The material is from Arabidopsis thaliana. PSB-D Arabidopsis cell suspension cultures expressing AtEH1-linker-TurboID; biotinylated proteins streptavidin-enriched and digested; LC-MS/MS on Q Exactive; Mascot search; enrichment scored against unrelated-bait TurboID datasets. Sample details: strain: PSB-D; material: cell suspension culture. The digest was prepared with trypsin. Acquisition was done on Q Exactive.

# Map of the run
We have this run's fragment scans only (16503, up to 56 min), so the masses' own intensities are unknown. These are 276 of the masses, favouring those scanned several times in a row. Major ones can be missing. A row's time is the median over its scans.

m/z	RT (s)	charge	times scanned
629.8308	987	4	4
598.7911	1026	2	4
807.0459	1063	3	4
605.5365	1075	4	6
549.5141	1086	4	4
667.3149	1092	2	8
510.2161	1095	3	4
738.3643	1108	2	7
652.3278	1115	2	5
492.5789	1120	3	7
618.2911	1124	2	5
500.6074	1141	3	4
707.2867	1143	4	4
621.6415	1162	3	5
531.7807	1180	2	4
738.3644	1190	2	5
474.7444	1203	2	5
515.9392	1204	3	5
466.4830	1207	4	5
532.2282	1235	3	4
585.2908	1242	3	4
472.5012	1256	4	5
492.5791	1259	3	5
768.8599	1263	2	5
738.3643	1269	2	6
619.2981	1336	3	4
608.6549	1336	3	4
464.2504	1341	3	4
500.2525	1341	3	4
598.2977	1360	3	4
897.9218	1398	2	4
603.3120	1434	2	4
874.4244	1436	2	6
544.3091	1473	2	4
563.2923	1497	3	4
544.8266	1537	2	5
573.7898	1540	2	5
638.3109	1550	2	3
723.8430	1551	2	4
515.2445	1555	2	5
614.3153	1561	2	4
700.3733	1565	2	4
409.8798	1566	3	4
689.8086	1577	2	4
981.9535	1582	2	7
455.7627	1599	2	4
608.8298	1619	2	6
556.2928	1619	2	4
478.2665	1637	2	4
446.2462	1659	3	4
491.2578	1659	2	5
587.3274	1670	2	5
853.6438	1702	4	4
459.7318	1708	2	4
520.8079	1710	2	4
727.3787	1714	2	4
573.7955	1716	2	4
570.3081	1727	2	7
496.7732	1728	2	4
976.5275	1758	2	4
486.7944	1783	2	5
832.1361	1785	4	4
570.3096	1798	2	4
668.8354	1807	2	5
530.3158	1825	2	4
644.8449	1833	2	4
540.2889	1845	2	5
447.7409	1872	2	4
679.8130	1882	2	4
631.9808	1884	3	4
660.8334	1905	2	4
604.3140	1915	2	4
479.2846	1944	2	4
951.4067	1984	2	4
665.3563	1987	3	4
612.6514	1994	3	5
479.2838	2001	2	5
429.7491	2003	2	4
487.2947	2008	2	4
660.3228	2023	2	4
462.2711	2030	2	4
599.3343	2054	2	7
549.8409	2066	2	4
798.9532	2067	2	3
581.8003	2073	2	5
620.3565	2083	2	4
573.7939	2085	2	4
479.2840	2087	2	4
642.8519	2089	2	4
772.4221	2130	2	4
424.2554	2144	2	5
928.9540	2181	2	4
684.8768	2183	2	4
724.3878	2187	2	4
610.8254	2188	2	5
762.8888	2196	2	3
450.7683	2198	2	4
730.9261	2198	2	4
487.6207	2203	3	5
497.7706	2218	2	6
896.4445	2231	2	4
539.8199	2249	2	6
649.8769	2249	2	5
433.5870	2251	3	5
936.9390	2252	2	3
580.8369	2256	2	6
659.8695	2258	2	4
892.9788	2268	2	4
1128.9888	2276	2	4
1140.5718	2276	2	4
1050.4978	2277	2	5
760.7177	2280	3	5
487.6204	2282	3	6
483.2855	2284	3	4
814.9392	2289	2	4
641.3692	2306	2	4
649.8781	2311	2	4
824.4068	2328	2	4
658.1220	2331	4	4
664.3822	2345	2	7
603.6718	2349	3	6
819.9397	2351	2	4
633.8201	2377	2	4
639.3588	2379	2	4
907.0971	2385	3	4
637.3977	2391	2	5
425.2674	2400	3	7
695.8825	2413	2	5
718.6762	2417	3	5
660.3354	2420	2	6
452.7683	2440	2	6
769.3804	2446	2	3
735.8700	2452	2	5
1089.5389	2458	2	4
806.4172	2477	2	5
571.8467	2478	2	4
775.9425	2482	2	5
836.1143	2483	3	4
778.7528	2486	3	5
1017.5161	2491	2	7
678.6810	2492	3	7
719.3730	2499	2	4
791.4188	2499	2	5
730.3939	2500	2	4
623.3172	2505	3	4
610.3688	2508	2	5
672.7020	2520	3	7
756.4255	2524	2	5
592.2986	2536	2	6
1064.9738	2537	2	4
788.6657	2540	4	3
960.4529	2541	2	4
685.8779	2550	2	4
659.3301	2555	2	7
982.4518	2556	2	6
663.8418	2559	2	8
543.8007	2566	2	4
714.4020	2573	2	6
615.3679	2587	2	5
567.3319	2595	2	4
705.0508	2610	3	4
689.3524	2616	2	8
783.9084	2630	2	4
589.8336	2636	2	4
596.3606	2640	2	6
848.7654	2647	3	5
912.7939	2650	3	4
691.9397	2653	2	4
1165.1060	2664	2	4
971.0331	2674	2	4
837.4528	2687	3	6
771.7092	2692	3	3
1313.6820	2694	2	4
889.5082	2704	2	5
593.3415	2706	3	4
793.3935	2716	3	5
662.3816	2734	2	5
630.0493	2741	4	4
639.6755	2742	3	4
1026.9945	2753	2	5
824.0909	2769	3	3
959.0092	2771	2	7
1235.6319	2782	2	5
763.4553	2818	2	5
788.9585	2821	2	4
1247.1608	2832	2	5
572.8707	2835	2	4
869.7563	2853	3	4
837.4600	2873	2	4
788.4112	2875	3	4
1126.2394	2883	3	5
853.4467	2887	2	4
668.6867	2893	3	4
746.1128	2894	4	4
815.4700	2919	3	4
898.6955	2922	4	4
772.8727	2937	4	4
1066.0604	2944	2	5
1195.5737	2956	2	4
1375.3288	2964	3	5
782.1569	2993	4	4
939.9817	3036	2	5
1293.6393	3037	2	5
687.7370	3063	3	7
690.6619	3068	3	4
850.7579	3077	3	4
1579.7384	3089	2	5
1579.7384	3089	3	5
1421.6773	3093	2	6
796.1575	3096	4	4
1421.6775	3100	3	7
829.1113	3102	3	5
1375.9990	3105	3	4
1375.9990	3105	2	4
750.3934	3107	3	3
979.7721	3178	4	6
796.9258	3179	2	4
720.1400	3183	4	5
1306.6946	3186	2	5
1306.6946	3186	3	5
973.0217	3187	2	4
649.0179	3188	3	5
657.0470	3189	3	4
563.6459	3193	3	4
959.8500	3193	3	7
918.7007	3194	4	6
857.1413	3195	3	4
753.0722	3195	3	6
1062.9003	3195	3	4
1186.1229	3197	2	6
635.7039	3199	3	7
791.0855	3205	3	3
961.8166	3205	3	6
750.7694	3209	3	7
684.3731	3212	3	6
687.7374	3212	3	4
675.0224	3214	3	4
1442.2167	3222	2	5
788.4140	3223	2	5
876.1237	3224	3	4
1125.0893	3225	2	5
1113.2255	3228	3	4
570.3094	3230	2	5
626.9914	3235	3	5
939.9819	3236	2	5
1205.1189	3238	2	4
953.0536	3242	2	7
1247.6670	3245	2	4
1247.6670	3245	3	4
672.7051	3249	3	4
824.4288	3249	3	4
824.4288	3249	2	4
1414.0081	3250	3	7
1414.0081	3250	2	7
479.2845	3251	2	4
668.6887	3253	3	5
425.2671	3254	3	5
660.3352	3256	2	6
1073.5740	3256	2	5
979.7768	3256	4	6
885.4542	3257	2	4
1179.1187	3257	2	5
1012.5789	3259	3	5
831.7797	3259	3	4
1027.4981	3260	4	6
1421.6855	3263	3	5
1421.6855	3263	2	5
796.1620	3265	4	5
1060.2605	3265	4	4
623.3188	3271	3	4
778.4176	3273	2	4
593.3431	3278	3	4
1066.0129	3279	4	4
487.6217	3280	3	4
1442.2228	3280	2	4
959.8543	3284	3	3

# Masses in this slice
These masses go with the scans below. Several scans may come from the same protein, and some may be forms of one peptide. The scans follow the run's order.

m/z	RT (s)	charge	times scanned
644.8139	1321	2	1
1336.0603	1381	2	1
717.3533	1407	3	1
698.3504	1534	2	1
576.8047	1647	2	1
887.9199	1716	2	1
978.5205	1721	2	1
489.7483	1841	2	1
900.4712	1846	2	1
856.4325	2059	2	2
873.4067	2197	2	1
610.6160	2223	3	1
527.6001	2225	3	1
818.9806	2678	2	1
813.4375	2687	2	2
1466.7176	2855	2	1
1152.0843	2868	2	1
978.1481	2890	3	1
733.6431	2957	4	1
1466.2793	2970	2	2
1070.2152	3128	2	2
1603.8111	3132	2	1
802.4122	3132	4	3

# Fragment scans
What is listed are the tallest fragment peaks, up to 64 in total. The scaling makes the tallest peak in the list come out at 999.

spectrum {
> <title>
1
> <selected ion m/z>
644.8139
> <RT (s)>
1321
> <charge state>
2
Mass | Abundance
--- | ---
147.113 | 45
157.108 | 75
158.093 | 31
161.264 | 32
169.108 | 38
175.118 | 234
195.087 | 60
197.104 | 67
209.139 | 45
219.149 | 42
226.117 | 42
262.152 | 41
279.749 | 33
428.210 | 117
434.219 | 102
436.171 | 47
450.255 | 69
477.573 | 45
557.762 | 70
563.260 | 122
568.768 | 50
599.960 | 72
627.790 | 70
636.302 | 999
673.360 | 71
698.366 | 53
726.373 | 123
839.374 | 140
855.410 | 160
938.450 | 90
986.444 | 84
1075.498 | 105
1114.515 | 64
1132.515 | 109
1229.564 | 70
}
Proposed peptide: RGHVFEEMQR, near certain
Peak assignments: y1-18 157.108, y1-17 158.093, y1 175.118, int. GH 195.087, b2-17 197.104, b7^2 428.210, y3 434.219, b4 450.255, b9^2 557.762, y4 563.260, prec-17^2 636.302, b6 726.373, y6 839.374, b7 855.410, y7 938.450, b8 986.444, y8 1075.498, b9 1114.515, y9 1132.515

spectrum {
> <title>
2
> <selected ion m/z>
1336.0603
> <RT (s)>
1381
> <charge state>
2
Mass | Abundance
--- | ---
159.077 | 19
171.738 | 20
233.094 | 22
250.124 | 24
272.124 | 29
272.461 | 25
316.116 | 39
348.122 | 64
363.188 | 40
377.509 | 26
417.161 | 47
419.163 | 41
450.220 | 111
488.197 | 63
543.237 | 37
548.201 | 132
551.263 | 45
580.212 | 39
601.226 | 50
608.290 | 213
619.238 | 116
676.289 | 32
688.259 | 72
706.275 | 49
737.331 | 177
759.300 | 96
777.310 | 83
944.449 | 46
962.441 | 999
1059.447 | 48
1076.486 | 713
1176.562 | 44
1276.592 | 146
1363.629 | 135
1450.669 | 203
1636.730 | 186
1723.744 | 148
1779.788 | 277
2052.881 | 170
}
Proposed peptide: MTDAEASANGSGESSTVNPQEGTSSEK, near certain
Peak assignments: int. AS 159.077, b2 233.094, int. AEA 272.124, int. DAE 316.116, b3 348.122, y3 363.188, int. TDAE 417.161, b4 419.163, y4 450.220, b5 548.201, y5 551.263, b6-18 601.226, y6 608.290, b6 619.238, b7-18 688.259, b7 706.275, y7 737.331, b8-18 759.300, b8 777.310, y9 962.441, y10-17 1059.447, y10 1076.486, y12 1276.592, y13 1363.629, y14 1450.669, y16 1636.730, y17 1723.744, y21 2052.881

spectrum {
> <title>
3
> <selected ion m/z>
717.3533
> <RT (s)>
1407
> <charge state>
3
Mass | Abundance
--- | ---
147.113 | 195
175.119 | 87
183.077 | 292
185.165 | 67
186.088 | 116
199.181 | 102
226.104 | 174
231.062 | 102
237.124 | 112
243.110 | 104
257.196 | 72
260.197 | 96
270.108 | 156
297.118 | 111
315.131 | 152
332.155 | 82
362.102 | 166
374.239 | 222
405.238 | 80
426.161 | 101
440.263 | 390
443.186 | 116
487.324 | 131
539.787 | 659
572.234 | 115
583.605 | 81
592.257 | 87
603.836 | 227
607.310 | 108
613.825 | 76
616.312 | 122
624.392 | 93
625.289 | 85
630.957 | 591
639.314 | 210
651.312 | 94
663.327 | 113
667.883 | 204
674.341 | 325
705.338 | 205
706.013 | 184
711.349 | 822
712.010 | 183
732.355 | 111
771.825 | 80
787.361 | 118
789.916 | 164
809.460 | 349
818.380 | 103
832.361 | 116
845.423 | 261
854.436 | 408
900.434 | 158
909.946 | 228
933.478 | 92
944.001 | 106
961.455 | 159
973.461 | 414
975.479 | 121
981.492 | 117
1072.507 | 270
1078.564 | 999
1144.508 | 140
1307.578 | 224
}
Proposed peptide: [+42.0106]-SANQEEDKKPGDGGAHINLK, near certain
Peak assignments: y1 147.113, b2-18 183.077, int. AN 186.088, int. NQ 243.110, int. KK 257.196, y2 260.197, int. PGD 270.108, b3-18 297.118, b3 315.131, y3 374.239, y8^2 405.238, b4-17 426.161, b4 443.186, y4 487.324, y11^2 539.787, b5 572.234, y12^2 603.836, y5 624.392, y13^2 667.883, y19^3 674.341, prec-18^3 711.349, y15^2 789.916, y8 809.460, b16^2 832.361, y16-18^2 845.423, y16^2 854.436, y17-17^2 909.946, y18^2 975.479, y10 981.492, b9 1072.507, y11 1078.564

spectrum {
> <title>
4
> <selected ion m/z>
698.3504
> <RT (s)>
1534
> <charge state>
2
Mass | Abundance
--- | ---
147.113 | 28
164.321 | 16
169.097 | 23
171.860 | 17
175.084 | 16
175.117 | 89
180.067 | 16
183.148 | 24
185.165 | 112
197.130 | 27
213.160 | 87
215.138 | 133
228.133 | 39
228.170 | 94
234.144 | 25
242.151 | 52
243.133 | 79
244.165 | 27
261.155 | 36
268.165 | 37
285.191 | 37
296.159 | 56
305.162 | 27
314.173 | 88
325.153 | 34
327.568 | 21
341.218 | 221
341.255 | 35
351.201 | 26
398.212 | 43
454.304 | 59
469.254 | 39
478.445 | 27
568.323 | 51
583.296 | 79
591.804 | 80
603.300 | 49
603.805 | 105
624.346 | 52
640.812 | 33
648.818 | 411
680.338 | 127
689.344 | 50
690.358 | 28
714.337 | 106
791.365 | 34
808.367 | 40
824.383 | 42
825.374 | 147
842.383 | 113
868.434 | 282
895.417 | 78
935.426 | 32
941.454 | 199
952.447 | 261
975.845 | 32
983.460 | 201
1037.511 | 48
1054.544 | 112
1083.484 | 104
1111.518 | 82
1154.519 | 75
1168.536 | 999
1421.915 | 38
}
Proposed peptide: VKGQDGNEVFFR, very likely
Peak assignments: y1 175.117, b2 228.170, b3-17 268.165, b3 285.191, y2-17 305.162, y3 469.254, y4 568.323, y11^2 648.818, y5-17 680.338, prec-18^2 689.344, y7 868.434, y8 983.460, y9 1111.518, y10 1168.536
Looks chimeric with: LVQLVQGMQHNK, 2+, precursor 697.88. Ions: y1 147.113, b2 213.160, y2 261.155, b3 341.218, y3 398.212, b4 454.304, y6 714.337, y8 941.454, y9 1054.544

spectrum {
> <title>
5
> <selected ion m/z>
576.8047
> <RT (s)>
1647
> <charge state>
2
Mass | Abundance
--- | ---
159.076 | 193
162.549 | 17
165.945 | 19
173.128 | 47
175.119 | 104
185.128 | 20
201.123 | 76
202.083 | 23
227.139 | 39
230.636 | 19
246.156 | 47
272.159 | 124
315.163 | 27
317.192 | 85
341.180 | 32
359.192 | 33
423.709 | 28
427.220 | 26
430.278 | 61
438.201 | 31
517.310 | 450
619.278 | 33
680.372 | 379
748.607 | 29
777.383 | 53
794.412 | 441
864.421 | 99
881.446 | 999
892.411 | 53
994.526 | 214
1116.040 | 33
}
Proposed peptide: SALSNYSLAAR, near certain
Peak assignments: b2 159.076, int. LS-28 173.128, y1 175.119, int. AL 185.128, int. LS 201.123, int. SN 202.083, y2 246.156, b3 272.159, y3 317.192, b4-18 341.180, b4 359.192, y4 430.278, y5 517.310, b6-17 619.278, y6 680.372, y7-17 777.383, y7 794.412, y8-17 864.421, y8 881.446, y9 994.526

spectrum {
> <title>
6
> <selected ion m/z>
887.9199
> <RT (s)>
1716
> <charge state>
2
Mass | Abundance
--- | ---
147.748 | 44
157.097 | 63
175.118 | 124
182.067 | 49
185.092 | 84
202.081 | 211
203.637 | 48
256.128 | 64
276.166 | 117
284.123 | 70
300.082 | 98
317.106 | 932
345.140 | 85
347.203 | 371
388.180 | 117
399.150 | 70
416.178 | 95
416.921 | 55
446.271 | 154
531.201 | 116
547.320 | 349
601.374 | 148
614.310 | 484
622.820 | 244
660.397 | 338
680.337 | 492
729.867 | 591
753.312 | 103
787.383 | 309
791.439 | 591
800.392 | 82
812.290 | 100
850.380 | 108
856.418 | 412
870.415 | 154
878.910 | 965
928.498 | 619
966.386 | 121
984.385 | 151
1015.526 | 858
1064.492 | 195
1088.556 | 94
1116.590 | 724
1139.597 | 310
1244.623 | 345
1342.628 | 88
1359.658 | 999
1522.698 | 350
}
Proposed peptide: SNDVDQTSHMLTVATR, near certain
Peak assignments: y1 175.118, b2 202.081, y2 276.166, b3-17 300.082, b3 317.106, int. DQT 345.140, y3 347.203, a4 388.180, b4-17 399.150, b4 416.178, y4 446.271, b5 531.201, y5 547.320, y11-17^2 614.310, y11^2 622.820, y6 660.397, y12^2 680.337, y13^2 729.867, y14^2 787.383, y7 791.439, prec-18^2 878.910, y8 928.498, b9-18 966.386, b9 984.385, y9 1015.526, y10 1116.590, y11 1244.623, y12-17 1342.628, y12 1359.658

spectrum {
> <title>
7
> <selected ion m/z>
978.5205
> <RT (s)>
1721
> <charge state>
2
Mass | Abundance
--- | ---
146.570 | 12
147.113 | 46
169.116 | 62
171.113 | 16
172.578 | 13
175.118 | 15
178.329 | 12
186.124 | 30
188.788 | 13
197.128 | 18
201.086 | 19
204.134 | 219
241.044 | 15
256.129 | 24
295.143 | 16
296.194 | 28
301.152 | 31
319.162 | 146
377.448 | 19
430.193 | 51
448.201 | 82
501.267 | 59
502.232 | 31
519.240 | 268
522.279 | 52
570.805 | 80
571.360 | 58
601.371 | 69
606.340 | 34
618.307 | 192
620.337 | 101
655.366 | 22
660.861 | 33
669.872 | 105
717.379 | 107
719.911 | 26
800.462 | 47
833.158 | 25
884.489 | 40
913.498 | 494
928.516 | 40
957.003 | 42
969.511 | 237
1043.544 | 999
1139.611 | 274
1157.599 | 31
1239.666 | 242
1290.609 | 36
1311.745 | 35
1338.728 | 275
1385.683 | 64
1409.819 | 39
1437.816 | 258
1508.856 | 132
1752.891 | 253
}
Proposed peptide: RTTVITQGADPVVVAEDGK, near certain
Peak assignments: y1 147.113, int. VA 171.113, y2-18 186.124, int. PV 197.128, int. AE 201.086, y2 204.134, int. PVV 296.194, y3-18 301.152, y3 319.162, y4-18 430.193, y4 448.201, y5 519.240, b10^2 522.279, b11^2 570.805, b5 571.360, y6 618.307, b12^2 620.337, b6-17 655.366, b13-18^2 660.861, b13^2 669.872, y7 717.379, b7 800.462, y9 913.498, b9 928.516, prec-18^2 969.511, b10 1043.544, b12 1239.666, b13 1338.728, y14 1385.683, b14 1437.816, b15 1508.856, b17 1752.891

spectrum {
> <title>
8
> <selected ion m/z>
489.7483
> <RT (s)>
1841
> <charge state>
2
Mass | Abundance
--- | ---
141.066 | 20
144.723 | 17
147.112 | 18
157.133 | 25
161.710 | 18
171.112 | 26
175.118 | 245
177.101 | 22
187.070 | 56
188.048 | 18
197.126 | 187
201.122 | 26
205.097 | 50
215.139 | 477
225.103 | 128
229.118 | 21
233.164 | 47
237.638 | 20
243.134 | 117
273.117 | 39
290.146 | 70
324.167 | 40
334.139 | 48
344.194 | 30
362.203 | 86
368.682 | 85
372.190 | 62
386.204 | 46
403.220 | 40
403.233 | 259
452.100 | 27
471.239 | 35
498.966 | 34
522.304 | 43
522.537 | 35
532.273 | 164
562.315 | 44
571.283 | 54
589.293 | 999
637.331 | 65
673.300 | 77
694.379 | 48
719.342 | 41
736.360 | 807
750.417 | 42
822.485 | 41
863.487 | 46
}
Proposed peptide: ELFGELDR, near certain
Peak assignments: y1 175.118, int. FG-28 177.101, int. GE 187.070, int. LD-28 201.122, int. FG 205.097, a2 215.139, int. LD 229.118, b2 243.134, y2-17 273.117, y2 290.146, int. FGE 334.139, a3 362.203, y6^2 368.682, b3-18 372.190, y3-17 386.204, y3 403.233, y4 532.273, y5-18 571.283, y5 589.293, y6-17 719.342, y6 736.360

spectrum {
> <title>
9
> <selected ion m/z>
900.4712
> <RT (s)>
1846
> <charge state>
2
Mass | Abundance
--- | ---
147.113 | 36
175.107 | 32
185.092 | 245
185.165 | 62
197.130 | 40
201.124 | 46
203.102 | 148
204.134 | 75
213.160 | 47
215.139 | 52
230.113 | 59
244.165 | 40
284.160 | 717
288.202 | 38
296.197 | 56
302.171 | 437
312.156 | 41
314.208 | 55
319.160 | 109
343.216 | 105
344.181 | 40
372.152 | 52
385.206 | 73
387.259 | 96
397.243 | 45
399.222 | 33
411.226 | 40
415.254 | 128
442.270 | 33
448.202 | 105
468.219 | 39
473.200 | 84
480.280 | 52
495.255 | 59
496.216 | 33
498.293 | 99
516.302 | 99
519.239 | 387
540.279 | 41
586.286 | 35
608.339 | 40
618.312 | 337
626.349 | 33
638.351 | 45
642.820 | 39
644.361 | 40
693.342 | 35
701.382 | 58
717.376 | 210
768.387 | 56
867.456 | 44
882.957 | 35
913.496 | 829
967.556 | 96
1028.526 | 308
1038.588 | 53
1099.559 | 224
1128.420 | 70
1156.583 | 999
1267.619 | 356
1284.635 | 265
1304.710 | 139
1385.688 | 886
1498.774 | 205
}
Relative to scan 7, the neutral mass is about 156.10 Da lighter. Shared peaks include that scan's y2, y3, y4, y5, y6, y7, y9 and y14. Shifted by that mass: scan 7's b5 to 415.254 (b4 here), b7 to 644.361 (b6 here).
Proposed peptide: TTVITQGADPVVVAEDGK, near certain
Peak assignments: y1 147.113, a2 175.107, b2-18 185.092, int. VI-28 185.165, int. PV 197.130, int. TV 201.124, b2 203.102, y2 204.134, int. VI 213.160, int. IT 215.139, int. TQ 230.113, b3-18 284.160, int. PVV 296.197, b3 302.171, int. DPV 312.156, int. TVI 314.208, y3 319.160, int. QGAD 372.152, a4 387.259, b4-18 397.243, int. VVAE 399.222, int. DPVV 411.226, b4 415.254, y4 448.202, b5-18 498.293, b5 516.302, y5 519.239, y6 618.312, b6-18 626.349, y13^2 642.820, b6 644.361, y14^2 693.342, b7 701.382, y7 717.376, y9 913.496, y10 1028.526, y11 1099.559, y12 1156.583, y13-17 1267.619, y13 1284.635, y14 1385.688, y15 1498.774

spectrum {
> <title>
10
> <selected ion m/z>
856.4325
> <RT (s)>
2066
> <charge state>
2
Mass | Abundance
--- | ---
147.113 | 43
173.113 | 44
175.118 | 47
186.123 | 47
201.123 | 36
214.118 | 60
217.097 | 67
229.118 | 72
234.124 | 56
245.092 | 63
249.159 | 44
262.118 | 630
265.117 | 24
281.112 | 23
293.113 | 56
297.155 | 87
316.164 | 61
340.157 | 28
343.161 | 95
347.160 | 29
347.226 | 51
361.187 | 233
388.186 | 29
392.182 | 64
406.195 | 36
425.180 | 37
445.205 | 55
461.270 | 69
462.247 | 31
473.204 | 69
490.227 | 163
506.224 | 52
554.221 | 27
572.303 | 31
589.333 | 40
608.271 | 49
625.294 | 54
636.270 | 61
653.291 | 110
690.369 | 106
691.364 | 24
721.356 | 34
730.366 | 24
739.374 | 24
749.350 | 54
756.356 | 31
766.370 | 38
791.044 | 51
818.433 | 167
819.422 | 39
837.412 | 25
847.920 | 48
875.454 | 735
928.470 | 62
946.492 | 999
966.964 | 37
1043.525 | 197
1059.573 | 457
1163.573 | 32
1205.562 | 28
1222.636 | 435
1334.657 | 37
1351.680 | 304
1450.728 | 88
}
Proposed peptide: FNVEYIAGGATQNSIK, near certain
Peak assignments: y1 147.113, int. NV-28 186.123, int. SI 201.123, int. NV 214.118, int. VE 229.118, a2 234.124, b2-17 245.092, b2 262.118, int. EY-28 265.117, int. EY 293.113, int. NVE 343.161, y3 347.226, b3 361.187, int. EYI-18 388.186, int. VEY 392.182, int. EYI 406.195, y4 461.270, b4-17 473.204, b4 490.227, int. NVEY 506.224, y5-17 572.303, y5 589.333, a5 625.294, b5-17 636.270, b5 653.291, y6 690.369, b6-17 749.350, b6 766.370, y8 818.433, b7 837.412, prec-17^2 847.920, y9 875.454, y10-18 928.470, y10 946.492, y11 1059.573, y12 1222.636, y13-17 1334.657, y13 1351.680

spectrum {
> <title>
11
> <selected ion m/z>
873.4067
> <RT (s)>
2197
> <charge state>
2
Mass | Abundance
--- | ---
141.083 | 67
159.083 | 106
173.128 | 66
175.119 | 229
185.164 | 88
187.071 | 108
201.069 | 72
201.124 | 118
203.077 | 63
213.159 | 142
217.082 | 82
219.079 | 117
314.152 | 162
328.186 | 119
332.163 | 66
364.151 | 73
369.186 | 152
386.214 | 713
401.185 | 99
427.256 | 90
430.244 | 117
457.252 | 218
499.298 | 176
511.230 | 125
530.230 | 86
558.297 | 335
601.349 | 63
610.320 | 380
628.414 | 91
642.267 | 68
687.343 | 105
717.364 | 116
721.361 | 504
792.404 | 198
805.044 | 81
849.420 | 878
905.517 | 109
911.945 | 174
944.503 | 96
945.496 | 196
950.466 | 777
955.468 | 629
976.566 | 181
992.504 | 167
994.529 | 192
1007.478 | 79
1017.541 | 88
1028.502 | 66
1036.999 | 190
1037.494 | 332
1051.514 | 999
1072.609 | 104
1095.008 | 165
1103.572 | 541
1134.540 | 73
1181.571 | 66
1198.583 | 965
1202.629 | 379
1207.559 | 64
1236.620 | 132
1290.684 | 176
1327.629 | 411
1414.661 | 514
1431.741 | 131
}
Proposed peptide: MSLSEFTTGAYTAPGGR, very likely
Peak assignments: int. SL-28 173.128, y1 175.119, b2-18 201.069, int. SL 201.124, int. SE 217.082, b2 219.079, b3-18 314.152, b3 332.163, int. SEF 364.151, y4-17 369.186, y4 386.214, b4-18 401.185, y5 457.252, b5-18 530.230, y6 558.297, y7 721.361, y8 792.404, y9 849.420, y10 950.466, y11 1051.514, y12 1198.583, y13 1327.629, y14 1414.661

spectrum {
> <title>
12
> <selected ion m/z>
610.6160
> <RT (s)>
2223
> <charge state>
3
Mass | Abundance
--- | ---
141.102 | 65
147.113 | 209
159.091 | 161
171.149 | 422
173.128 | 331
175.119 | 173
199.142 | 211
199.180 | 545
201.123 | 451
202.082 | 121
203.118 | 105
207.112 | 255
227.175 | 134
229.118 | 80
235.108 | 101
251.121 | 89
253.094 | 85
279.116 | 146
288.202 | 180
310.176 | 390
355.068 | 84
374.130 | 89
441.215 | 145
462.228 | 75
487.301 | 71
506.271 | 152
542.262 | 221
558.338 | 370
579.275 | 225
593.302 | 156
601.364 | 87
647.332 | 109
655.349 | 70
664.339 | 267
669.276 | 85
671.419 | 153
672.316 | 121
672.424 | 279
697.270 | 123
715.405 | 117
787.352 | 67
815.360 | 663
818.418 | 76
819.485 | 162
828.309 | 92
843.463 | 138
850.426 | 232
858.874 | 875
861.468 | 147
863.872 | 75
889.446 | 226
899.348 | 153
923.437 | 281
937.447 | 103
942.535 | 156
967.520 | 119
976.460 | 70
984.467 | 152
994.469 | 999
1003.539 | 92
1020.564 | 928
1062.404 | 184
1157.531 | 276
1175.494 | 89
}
Proposed peptide: LSGGGDWHMAYITMYK, near certain
Peak assignments: y1 147.113, W immonium 159.091, a2 173.128, b2 201.123, int. SGG 202.082, y2 310.176, y3 441.215, y4 542.262, y9^2 579.275, y5 655.349, y10^2 672.316, y14^2 815.360, y6 818.418, y15^2 858.874, y7 889.446, y9 1157.531, b11 1175.494
Looks chimeric with: LIGSWASPFSR, 2+, precursor 610.82. Ions: y1 175.119, b2 227.175, y4 506.271, y5 593.302, y6 664.339, y8 937.447, y9 994.469

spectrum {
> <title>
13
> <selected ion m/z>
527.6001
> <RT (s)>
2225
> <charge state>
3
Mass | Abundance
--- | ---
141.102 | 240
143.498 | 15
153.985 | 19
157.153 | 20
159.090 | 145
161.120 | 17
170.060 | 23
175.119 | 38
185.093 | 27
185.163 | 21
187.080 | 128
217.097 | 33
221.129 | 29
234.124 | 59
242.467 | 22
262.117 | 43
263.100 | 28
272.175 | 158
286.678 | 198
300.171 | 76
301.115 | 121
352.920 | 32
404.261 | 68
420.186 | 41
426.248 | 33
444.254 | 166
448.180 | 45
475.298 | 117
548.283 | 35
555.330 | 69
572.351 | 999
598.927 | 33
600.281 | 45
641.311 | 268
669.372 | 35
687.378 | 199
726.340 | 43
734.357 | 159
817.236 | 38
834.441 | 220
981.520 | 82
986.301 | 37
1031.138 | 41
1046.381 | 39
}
Proposed peptide: LWGENFFDPATRK, near certain
Peak assignments: W immonium 159.090, int. NF-28 234.124, int. NF 262.117, int. FD 263.100, a2 272.175, y5^2 286.678, b2 300.171, int. GEN 301.115, y3 404.261, int. PATR 426.248, int. GENF 448.180, y4 475.298, y9^2 548.283, y5-17 555.330, y5 572.351, b5 600.281, y11^2 641.311, y6-18 669.372, y6 687.378, y12^2 734.357, y7 834.441, y8 981.520

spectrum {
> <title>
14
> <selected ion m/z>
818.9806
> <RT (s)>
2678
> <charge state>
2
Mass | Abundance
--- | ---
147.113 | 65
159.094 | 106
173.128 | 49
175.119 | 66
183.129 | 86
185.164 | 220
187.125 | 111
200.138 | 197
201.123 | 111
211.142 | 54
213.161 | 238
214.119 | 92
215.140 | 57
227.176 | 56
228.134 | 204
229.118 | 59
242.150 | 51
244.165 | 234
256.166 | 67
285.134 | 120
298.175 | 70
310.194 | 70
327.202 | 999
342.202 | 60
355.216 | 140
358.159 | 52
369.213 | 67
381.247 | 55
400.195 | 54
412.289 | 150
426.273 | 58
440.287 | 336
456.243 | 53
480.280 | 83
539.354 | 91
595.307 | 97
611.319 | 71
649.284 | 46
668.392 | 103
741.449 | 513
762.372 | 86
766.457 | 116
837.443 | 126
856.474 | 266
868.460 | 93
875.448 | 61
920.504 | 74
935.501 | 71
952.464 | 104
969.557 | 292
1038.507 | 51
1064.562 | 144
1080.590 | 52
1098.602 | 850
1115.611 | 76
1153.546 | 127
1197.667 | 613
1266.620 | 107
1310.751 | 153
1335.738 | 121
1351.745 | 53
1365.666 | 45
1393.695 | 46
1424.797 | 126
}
Proposed peptide: LVNLVEIDPLSSIPK, near certain
Peak assignments: y1 147.113, int. LS-28 173.128, a2 185.164, int. NL-28 200.138, int. LS 201.123, int. PL 211.142, b2 213.161, int. VN 214.119, int. NL 228.134, int. VE 229.118, y2 244.165, int. PLS 298.175, b3 327.202, int. LVE 342.202, int. EID 358.159, a4 412.289, y4-18 426.273, b4 440.287, int. NLVE 456.243, b5 539.354, b6 668.392, y7 741.449, y8 856.474, y9 969.557, y10-18 1080.590, y10 1098.602, y11 1197.667, y12 1310.751, y13 1424.797

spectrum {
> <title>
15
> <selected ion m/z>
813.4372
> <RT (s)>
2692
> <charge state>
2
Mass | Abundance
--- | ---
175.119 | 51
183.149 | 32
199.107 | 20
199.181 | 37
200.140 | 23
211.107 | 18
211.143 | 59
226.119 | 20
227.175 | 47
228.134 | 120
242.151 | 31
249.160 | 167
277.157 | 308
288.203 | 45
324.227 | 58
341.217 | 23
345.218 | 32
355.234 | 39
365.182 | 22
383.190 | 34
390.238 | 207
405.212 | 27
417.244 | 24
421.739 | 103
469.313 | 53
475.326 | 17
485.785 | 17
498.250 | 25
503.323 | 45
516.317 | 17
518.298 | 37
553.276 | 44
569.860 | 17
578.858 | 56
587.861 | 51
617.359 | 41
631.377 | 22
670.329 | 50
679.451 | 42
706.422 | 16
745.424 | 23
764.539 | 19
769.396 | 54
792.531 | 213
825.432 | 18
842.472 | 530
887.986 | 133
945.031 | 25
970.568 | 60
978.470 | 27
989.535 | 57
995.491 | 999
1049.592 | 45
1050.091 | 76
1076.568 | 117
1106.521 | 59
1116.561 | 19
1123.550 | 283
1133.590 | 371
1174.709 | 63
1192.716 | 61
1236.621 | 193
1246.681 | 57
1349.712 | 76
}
Proposed peptide: YLLLQPEVFSNFR, near certain
Peak assignments: y1 175.119, int. LL-28 199.181, int. QP 226.119, int. LL 227.175, int. LQ 242.151, a2 249.160, b2 277.157, int. LLQ 355.234, b3 390.238, a4 475.326, y8^2 498.250, b4 503.323, y9-18^2 553.276, b5 631.377, y5 670.329, y6 769.396, y8-17 978.470, y8 995.491, y9-17 1106.521, y9 1123.550, y11 1349.712
Looks chimeric with: KLNLPILPTTTIGSFPQTVELR, 3+, precursor 813.47. Ions: y2 288.203, y3 417.244, b4 469.313, y5 617.359, b6 679.451, b7 792.531, y7 842.472, y8 989.535, y9 1076.568, y10 1133.590, y11 1246.681

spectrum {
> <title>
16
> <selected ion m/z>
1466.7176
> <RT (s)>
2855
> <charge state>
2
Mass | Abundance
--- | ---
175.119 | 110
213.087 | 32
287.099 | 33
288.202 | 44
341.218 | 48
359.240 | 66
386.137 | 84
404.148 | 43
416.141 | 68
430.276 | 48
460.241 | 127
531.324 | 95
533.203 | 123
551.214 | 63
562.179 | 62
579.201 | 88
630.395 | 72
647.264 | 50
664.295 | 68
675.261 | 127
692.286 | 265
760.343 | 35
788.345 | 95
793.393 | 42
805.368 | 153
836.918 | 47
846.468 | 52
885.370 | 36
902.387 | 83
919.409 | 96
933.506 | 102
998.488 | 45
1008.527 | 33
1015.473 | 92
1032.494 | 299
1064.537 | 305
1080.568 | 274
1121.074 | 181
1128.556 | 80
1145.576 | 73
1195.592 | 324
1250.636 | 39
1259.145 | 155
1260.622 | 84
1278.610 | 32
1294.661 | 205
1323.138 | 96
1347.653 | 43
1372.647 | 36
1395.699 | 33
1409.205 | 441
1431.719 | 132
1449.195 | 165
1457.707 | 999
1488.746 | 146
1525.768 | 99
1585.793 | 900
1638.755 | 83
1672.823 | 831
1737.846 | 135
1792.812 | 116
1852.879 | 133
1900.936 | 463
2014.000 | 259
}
Proposed peptide: DGNEYLINLIDSPGHVDFSSEVTAALR, near certain
Peak assignments: y1 175.119, b3 287.099, y2 288.202, int. LIN 341.218, y3 359.240, b4 416.141, y4 430.276, y5 531.324, b5-17 562.179, b5 579.201, y6 630.395, a6 664.295, b6-17 675.261, b6 692.286, b7-17 788.345, y15^2 793.393, b7 805.368, y16^2 836.918, y8 846.468, b8-17 902.387, b8 919.409, y9 933.506, b9-17 1015.473, b9 1032.494, y20^2 1064.537, y10 1080.568, y21^2 1121.074, b10-17 1128.556, b10 1145.576, y11 1195.592, y23-17^2 1250.636, y23^2 1259.145, b11 1260.622, b24-18^2 1278.610, y12 1294.661, b25^2 1323.138, b12 1347.653, y26^2 1409.205, y13 1431.719, prec-18^2 1457.707, y14 1488.746, y15 1585.793, b15 1638.755, y16 1672.823, b16 1737.846, b17 1852.879, y18 1900.936, y19 2014.000

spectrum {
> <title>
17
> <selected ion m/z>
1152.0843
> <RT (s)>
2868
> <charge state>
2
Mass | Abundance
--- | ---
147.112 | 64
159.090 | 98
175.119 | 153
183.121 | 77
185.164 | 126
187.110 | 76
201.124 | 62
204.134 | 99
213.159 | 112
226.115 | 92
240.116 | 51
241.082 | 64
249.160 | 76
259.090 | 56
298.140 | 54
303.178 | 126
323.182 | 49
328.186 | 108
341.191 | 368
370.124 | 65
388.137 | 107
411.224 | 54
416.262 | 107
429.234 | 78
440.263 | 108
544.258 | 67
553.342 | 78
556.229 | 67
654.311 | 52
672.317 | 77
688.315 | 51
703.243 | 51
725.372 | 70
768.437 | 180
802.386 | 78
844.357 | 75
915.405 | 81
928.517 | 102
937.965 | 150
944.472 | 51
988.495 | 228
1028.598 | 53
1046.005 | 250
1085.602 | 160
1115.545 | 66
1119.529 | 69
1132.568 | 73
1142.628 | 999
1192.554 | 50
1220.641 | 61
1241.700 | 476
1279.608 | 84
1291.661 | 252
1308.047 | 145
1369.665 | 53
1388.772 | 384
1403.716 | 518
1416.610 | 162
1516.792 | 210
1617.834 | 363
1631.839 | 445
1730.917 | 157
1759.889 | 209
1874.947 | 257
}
Proposed peptide: LVDTN[+0.9840]GAGDAFVGGFLSQLVHGK, near certain
Peak assignments: y1 147.112, a2 185.164, y2-17 187.110, int. LS 201.124, y2 204.134, b2 213.159, y3-18 323.182, b3 328.186, y3 341.191, b4-18 411.224, b4 429.234, y4 440.263, b5 544.258, y5 553.342, b7-18 654.311, b7 672.317, y7 768.437, b9 844.357, b10 915.405, y19^2 937.965, y20^2 988.495, y9 1028.598, y21^2 1046.005, y10 1085.602, y11 1142.628, y12 1241.700, y13 1388.772, y16 1631.839, y18 1759.889, y19 1874.947

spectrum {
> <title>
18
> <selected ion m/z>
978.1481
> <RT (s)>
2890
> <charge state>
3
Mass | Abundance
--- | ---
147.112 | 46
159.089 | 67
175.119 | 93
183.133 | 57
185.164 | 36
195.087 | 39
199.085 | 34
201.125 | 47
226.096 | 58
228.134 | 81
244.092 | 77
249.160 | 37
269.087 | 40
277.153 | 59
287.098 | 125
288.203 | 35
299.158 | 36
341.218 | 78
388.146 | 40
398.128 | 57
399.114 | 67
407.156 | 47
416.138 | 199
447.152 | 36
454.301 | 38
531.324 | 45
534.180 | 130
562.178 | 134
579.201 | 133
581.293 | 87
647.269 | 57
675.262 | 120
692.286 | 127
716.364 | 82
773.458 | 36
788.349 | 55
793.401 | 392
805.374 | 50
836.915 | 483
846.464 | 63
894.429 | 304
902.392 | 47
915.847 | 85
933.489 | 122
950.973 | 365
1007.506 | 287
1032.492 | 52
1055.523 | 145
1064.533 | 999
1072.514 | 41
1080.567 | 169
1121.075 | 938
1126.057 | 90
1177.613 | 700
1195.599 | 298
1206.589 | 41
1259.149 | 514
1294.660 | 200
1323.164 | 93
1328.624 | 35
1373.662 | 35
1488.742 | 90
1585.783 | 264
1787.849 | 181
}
The same neutral mass as scan 16, in a different charge state. Recurring here: that scan's y12, y14, y15, y15^2, y16^2, y20^2, y21^2 and y23^2.
Proposed peptide: DGNEYLINLIDSPGHVDFSSEVTAALR, near certain
Peak assignments: y1 175.119, int. GH 195.087, int. VT 201.125, int. IN 228.134, int. NE 244.092, int. YL-28 249.160, b3-18 269.087, int. YL 277.153, b3 287.098, y2 288.203, int. LIN 341.218, a4 388.146, b4-18 398.128, b4-17 399.114, int. NEY 407.156, b4 416.138, int. LINL 454.301, y5 531.324, b5-17 562.178, b5 579.201, b6-17 675.262, b6 692.286, y13^2 716.364, b7-17 788.349, y15^2 793.401, b7 805.374, y16^2 836.915, y8 846.464, y17^2 894.429, b8-17 902.392, y9 933.489, y18^2 950.973, y19^2 1007.506, b9 1032.492, y20-18^2 1055.523, y20^2 1064.533, y10 1080.567, y21^2 1121.075, y22^2 1177.613, y11 1195.599, y23^2 1259.149, y12 1294.660, y14 1488.742, y15 1585.783, y17 1787.849

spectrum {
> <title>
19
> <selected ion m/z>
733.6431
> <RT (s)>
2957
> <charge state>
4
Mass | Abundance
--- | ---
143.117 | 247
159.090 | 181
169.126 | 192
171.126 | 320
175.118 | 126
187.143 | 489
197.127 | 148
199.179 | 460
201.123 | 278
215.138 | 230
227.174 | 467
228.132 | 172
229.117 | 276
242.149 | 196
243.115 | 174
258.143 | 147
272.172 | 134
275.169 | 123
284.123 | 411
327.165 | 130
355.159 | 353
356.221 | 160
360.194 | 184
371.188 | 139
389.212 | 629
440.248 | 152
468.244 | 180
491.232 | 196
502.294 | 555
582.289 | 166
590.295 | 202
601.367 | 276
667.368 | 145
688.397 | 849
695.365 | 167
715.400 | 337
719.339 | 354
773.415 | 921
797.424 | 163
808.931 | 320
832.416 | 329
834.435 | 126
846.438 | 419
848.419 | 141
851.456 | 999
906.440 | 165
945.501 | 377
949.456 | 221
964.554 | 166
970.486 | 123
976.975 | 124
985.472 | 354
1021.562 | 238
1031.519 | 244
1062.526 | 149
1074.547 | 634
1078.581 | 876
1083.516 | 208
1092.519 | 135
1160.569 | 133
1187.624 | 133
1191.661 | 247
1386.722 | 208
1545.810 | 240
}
Proposed peptide: LLEPVYMVEIQAPEGALGGIYSVLNQK, near certain
Peak assignments: int. PV 197.127, a2 199.179, int. VE-28 201.123, b2 227.174, int. LN 228.132, int. VE 229.117, int. IQ 242.149, y2-17 258.143, y2 275.169, int. PEG 284.123, int. APEG 355.159, b3 356.221, int. EIQ 371.188, y3 389.212, int. PEGAL 468.244, int. PVYM 491.232, y4 502.294, int. PVYMV 590.295, y5 601.367, y6 688.397, b6 715.400, int. PVYMVE 719.339, y15^2 773.415, y16^2 808.931, y7-17 834.435, b7 846.438, y7 851.456, b8 945.501, y8 964.554, y9 1021.562, b9 1074.547, y10 1078.581, b10 1187.624, y11 1191.661, b12 1386.722, y15 1545.810

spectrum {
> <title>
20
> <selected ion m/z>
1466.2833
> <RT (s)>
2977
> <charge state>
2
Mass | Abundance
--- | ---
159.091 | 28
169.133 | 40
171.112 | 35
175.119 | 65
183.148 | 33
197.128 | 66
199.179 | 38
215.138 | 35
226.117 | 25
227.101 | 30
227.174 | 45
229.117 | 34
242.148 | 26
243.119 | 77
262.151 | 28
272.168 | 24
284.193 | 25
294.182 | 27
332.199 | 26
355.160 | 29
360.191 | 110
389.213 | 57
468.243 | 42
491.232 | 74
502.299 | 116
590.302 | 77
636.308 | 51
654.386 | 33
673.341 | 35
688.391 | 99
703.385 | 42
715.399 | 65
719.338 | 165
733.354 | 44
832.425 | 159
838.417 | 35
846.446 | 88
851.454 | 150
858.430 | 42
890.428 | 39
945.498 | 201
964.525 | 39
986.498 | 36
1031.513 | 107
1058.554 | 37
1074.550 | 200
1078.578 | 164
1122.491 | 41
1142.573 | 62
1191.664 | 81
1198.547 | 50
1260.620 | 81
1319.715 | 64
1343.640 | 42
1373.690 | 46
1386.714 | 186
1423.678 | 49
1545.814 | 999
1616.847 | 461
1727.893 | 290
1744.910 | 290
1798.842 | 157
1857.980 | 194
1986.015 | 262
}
Same neutral mass as scan 19, at another charge and at about the same time. The peaks in common include that scan's b12, y3, y4, y6, y7, y10, y11 and y15.
Proposed peptide: LLEPVYMVEIQAPEGALGGIYSVLNQK, near certain
Peak assignments: int. PV-28 169.133, int. LG 171.112, int. PV 197.128, a2 199.179, int. EP 227.101, b2 227.174, int. VE 229.117, int. IQ 242.148, int. APEG 355.160, int. PVY 360.191, y3 389.213, int. PEGAL 468.243, int. PVYM 491.232, y4 502.299, y6 688.391, b6 715.399, int. PVYMVE 719.338, b7 846.446, y7 851.454, b8 945.498, y8 964.525, b9 1074.550, y10 1078.578, y11 1191.664, y13 1319.715, b12 1386.714, y15 1545.814, y16 1616.847, y17-17 1727.893, y17 1744.910, y18 1857.980

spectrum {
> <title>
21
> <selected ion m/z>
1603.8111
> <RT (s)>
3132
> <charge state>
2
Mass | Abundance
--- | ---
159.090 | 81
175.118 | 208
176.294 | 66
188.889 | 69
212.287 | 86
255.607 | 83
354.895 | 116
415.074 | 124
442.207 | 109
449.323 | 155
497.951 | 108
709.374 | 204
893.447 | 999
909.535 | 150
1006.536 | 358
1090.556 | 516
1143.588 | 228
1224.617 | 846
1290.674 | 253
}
Proposed peptide: VMQTWLPASTALLEMMIFHLPSPHTAQR, very likely
Peak assignments: W immonium 159.090, y1 175.118, b4-18 442.207, y6 709.374, y8 893.447, y9 1006.536, y10 1143.588, y22^2 1224.617, y11 1290.674

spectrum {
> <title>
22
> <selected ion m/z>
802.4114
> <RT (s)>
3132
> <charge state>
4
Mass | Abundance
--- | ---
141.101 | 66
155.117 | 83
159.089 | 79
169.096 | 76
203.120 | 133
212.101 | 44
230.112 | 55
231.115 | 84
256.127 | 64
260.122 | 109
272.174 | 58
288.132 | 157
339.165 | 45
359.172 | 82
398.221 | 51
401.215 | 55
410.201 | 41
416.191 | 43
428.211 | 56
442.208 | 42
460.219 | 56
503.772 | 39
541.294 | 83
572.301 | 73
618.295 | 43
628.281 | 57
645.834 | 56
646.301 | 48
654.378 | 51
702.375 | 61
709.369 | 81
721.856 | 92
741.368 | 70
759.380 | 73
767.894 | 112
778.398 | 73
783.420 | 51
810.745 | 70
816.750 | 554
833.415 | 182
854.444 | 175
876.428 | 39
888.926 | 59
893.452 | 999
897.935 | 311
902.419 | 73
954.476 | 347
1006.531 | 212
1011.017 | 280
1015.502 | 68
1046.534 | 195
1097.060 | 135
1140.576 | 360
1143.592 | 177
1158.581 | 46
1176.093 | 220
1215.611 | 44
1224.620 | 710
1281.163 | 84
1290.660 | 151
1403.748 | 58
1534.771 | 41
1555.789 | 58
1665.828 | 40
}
The same neutral mass as scan 21, at another charge and at about the same time. The peaks in common include scan 21's y6, y8, y9, y10, y11 and y22^2.
Proposed peptide: VMQTWLPASTALLEMMIFHLPSPHTAQR, near certain
Peak assignments: int. PA-28 141.101, W immonium 159.089, int. PA 169.096, a2 203.120, int. QT-18 212.101, int. QT 230.112, b2 231.115, int. PAS 256.127, int. AST 260.122, int. TW 288.132, b3 359.172, int. TWL 401.215, int. QTW 416.191, int. PASTA 428.211, b4-18 442.208, b4 460.219, y9^2 503.772, int. PASTAL 541.294, y10^2 572.301, b5-18 628.281, y11^2 645.834, b5 646.301, y12^2 702.375, y6 709.369, b6-18 741.368, b6 759.380, y13^2 767.894, y22^3 816.750, y14^2 833.415, y23^3 854.444, y8-17 876.428, y15-18^2 888.926, y8 893.452, y15^2 897.935, y16^2 954.476, y9 1006.531, y17^2 1011.017, y18^2 1046.534, y19^2 1097.060, y20^2 1140.576, y10 1143.592, y21^2 1176.093, y22-18^2 1215.611, y22^2 1224.620, y23^2 1281.163, y11 1290.660, y12 1403.748, y13 1534.771, y14 1665.828

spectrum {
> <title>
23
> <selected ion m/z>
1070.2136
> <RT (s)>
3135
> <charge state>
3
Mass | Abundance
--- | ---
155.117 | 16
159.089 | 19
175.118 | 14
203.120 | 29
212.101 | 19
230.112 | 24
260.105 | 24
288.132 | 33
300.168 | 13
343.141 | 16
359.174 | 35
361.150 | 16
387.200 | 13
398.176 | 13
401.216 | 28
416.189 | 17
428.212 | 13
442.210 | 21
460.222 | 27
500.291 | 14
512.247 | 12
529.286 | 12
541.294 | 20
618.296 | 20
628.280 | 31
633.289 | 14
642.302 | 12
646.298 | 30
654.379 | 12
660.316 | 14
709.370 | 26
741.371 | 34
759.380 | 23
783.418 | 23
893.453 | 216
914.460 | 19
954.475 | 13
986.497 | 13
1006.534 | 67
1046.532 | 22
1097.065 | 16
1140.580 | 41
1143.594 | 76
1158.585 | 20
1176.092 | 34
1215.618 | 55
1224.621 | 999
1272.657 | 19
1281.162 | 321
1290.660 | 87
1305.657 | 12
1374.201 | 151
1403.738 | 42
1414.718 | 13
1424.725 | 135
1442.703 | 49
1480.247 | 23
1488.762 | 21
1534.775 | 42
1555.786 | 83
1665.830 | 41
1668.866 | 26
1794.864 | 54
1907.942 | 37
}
Proposed peptide: VMQTWLPASTALLEMMIFHLPSPHTAQR via the M+2 peak, near certain
Peak assignments: W immonium 159.089, y1 175.118, a2 203.120, int. QT-18 212.101, int. QT 230.112, int. MQ 260.105, int. TW 288.132, int. WL 300.168, int. MQT-18 343.141, b3 359.174, int. MQT 361.150, int. QTW-18 398.176, int. TWL 401.216, int. QTW 416.189, int. PASTA 428.212, b4-18 442.210, b4 460.222, int. PASTAL 541.294, b5-18 628.280, b5 646.298, y6 709.370, b6-18 741.371, b6 759.380, y8 893.453, y16^2 954.475, y9 1006.534, y18^2 1046.532, y19^2 1097.065, y20^2 1140.580, y10 1143.594, y21^2 1176.092, y22-18^2 1215.618, y22^2 1224.621, y11-18 1272.657, y23^2 1281.162, y11 1290.660, y24^2 1374.201, y12 1403.738, y25^2 1424.725, y26-17^2 1480.247, y26^2 1488.762, y13 1534.775, y14 1665.830, y15 1794.864, y16 1907.942

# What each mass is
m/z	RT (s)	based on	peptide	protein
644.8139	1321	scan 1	RGHVFEEMQR	LOS1
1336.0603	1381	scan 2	MTDAEASANGSGESSTVNPQEGTSSEK	UBP6
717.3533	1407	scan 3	[+42.0106]-SANQEEDKKPGDGGAHINLK	SUMO1
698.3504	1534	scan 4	VKGQDGNEVFFR	SUMO1 (or a close relative)
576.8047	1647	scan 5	SALSNYSLAAR	UBP6
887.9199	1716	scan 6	SNDVDQTSHMLTVATR	UBP6
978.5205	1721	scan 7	RTTVITQGADPVVVAEDGK	ADK1 (or a close relative)
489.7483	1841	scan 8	ELFGELDR	UBP6
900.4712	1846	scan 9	TTVITQGADPVVVAEDGK	ADK1 (or a close relative)
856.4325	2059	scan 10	FNVEYIAGGATQNSIK	ADK1 (or a close relative)
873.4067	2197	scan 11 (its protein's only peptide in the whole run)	MSLSEFTTGAYTAPGGR	EIF4B1 (rests on one peptide)
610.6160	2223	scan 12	LSGGGDWHMAYITMYK	UBP6
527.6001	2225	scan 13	LWGENFFDPATRK	LOS1
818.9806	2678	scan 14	LVNLVEIDPLSSIPK	U2A (A0A178WA06)
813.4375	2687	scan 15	YLLLQPEVFSNFR	CBSCBS2
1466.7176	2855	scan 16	DGNEYLINLIDSPGHVDFSSEVTAALR	LOS1
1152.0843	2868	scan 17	LVDTN[+0.9840]GAGDAFVGGFLSQLVHGK	ADK1
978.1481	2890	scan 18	DGNEYLINLIDSPGHVDFSSEVTAALR	LOS1
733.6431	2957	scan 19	LLEPVYMVEIQAPEGALGGIYSVLNQK	LOS1
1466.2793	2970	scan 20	LLEPVYMVEIQAPEGALGGIYSVLNQK	LOS1
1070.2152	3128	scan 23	VMQTWLPASTALLEMMIFHLPSPHTAQR via the M+2 peak	LOS1
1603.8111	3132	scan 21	VMQTWLPASTALLEMMIFHLPSPHTAQR	LOS1
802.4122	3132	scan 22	VMQTWLPASTALLEMMIFHLPSPHTAQR	LOS1

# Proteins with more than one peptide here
- Scans 1, 13, 16, 18, 19, 20, 21, 22 and 23: 5 peptides of Elongation factor 2 (LOS1, Q9ASR1). These scans cover residues 94-120, 244-256, 321-348 and 725-761 of its 843 residues.
- Scans 2, 5, 6, 8 and 12: 5 peptides of Ubiquitin carboxyl-terminal hydrolase 6 (UBP6, Q949Y0). These scans cover residues 130-164, 379-405 and 461-476 of its 482 residues.
- Scans 3 and 4: 2 peptides of Small ubiquitin-related modifier 1 (SUMO1, P55852). These scans cover residues 2-33 of its 100 residues. 1 of the peptides could also come from a close relative.
- Scans 7, 9, 10 and 17: 4 peptides of Adenosine kinase 1 (ADK1, Q9SF85). These scans cover residues 57-72, 259-277 and 291-313 of its 344 residues. 3 of the peptides could also come from a close relative.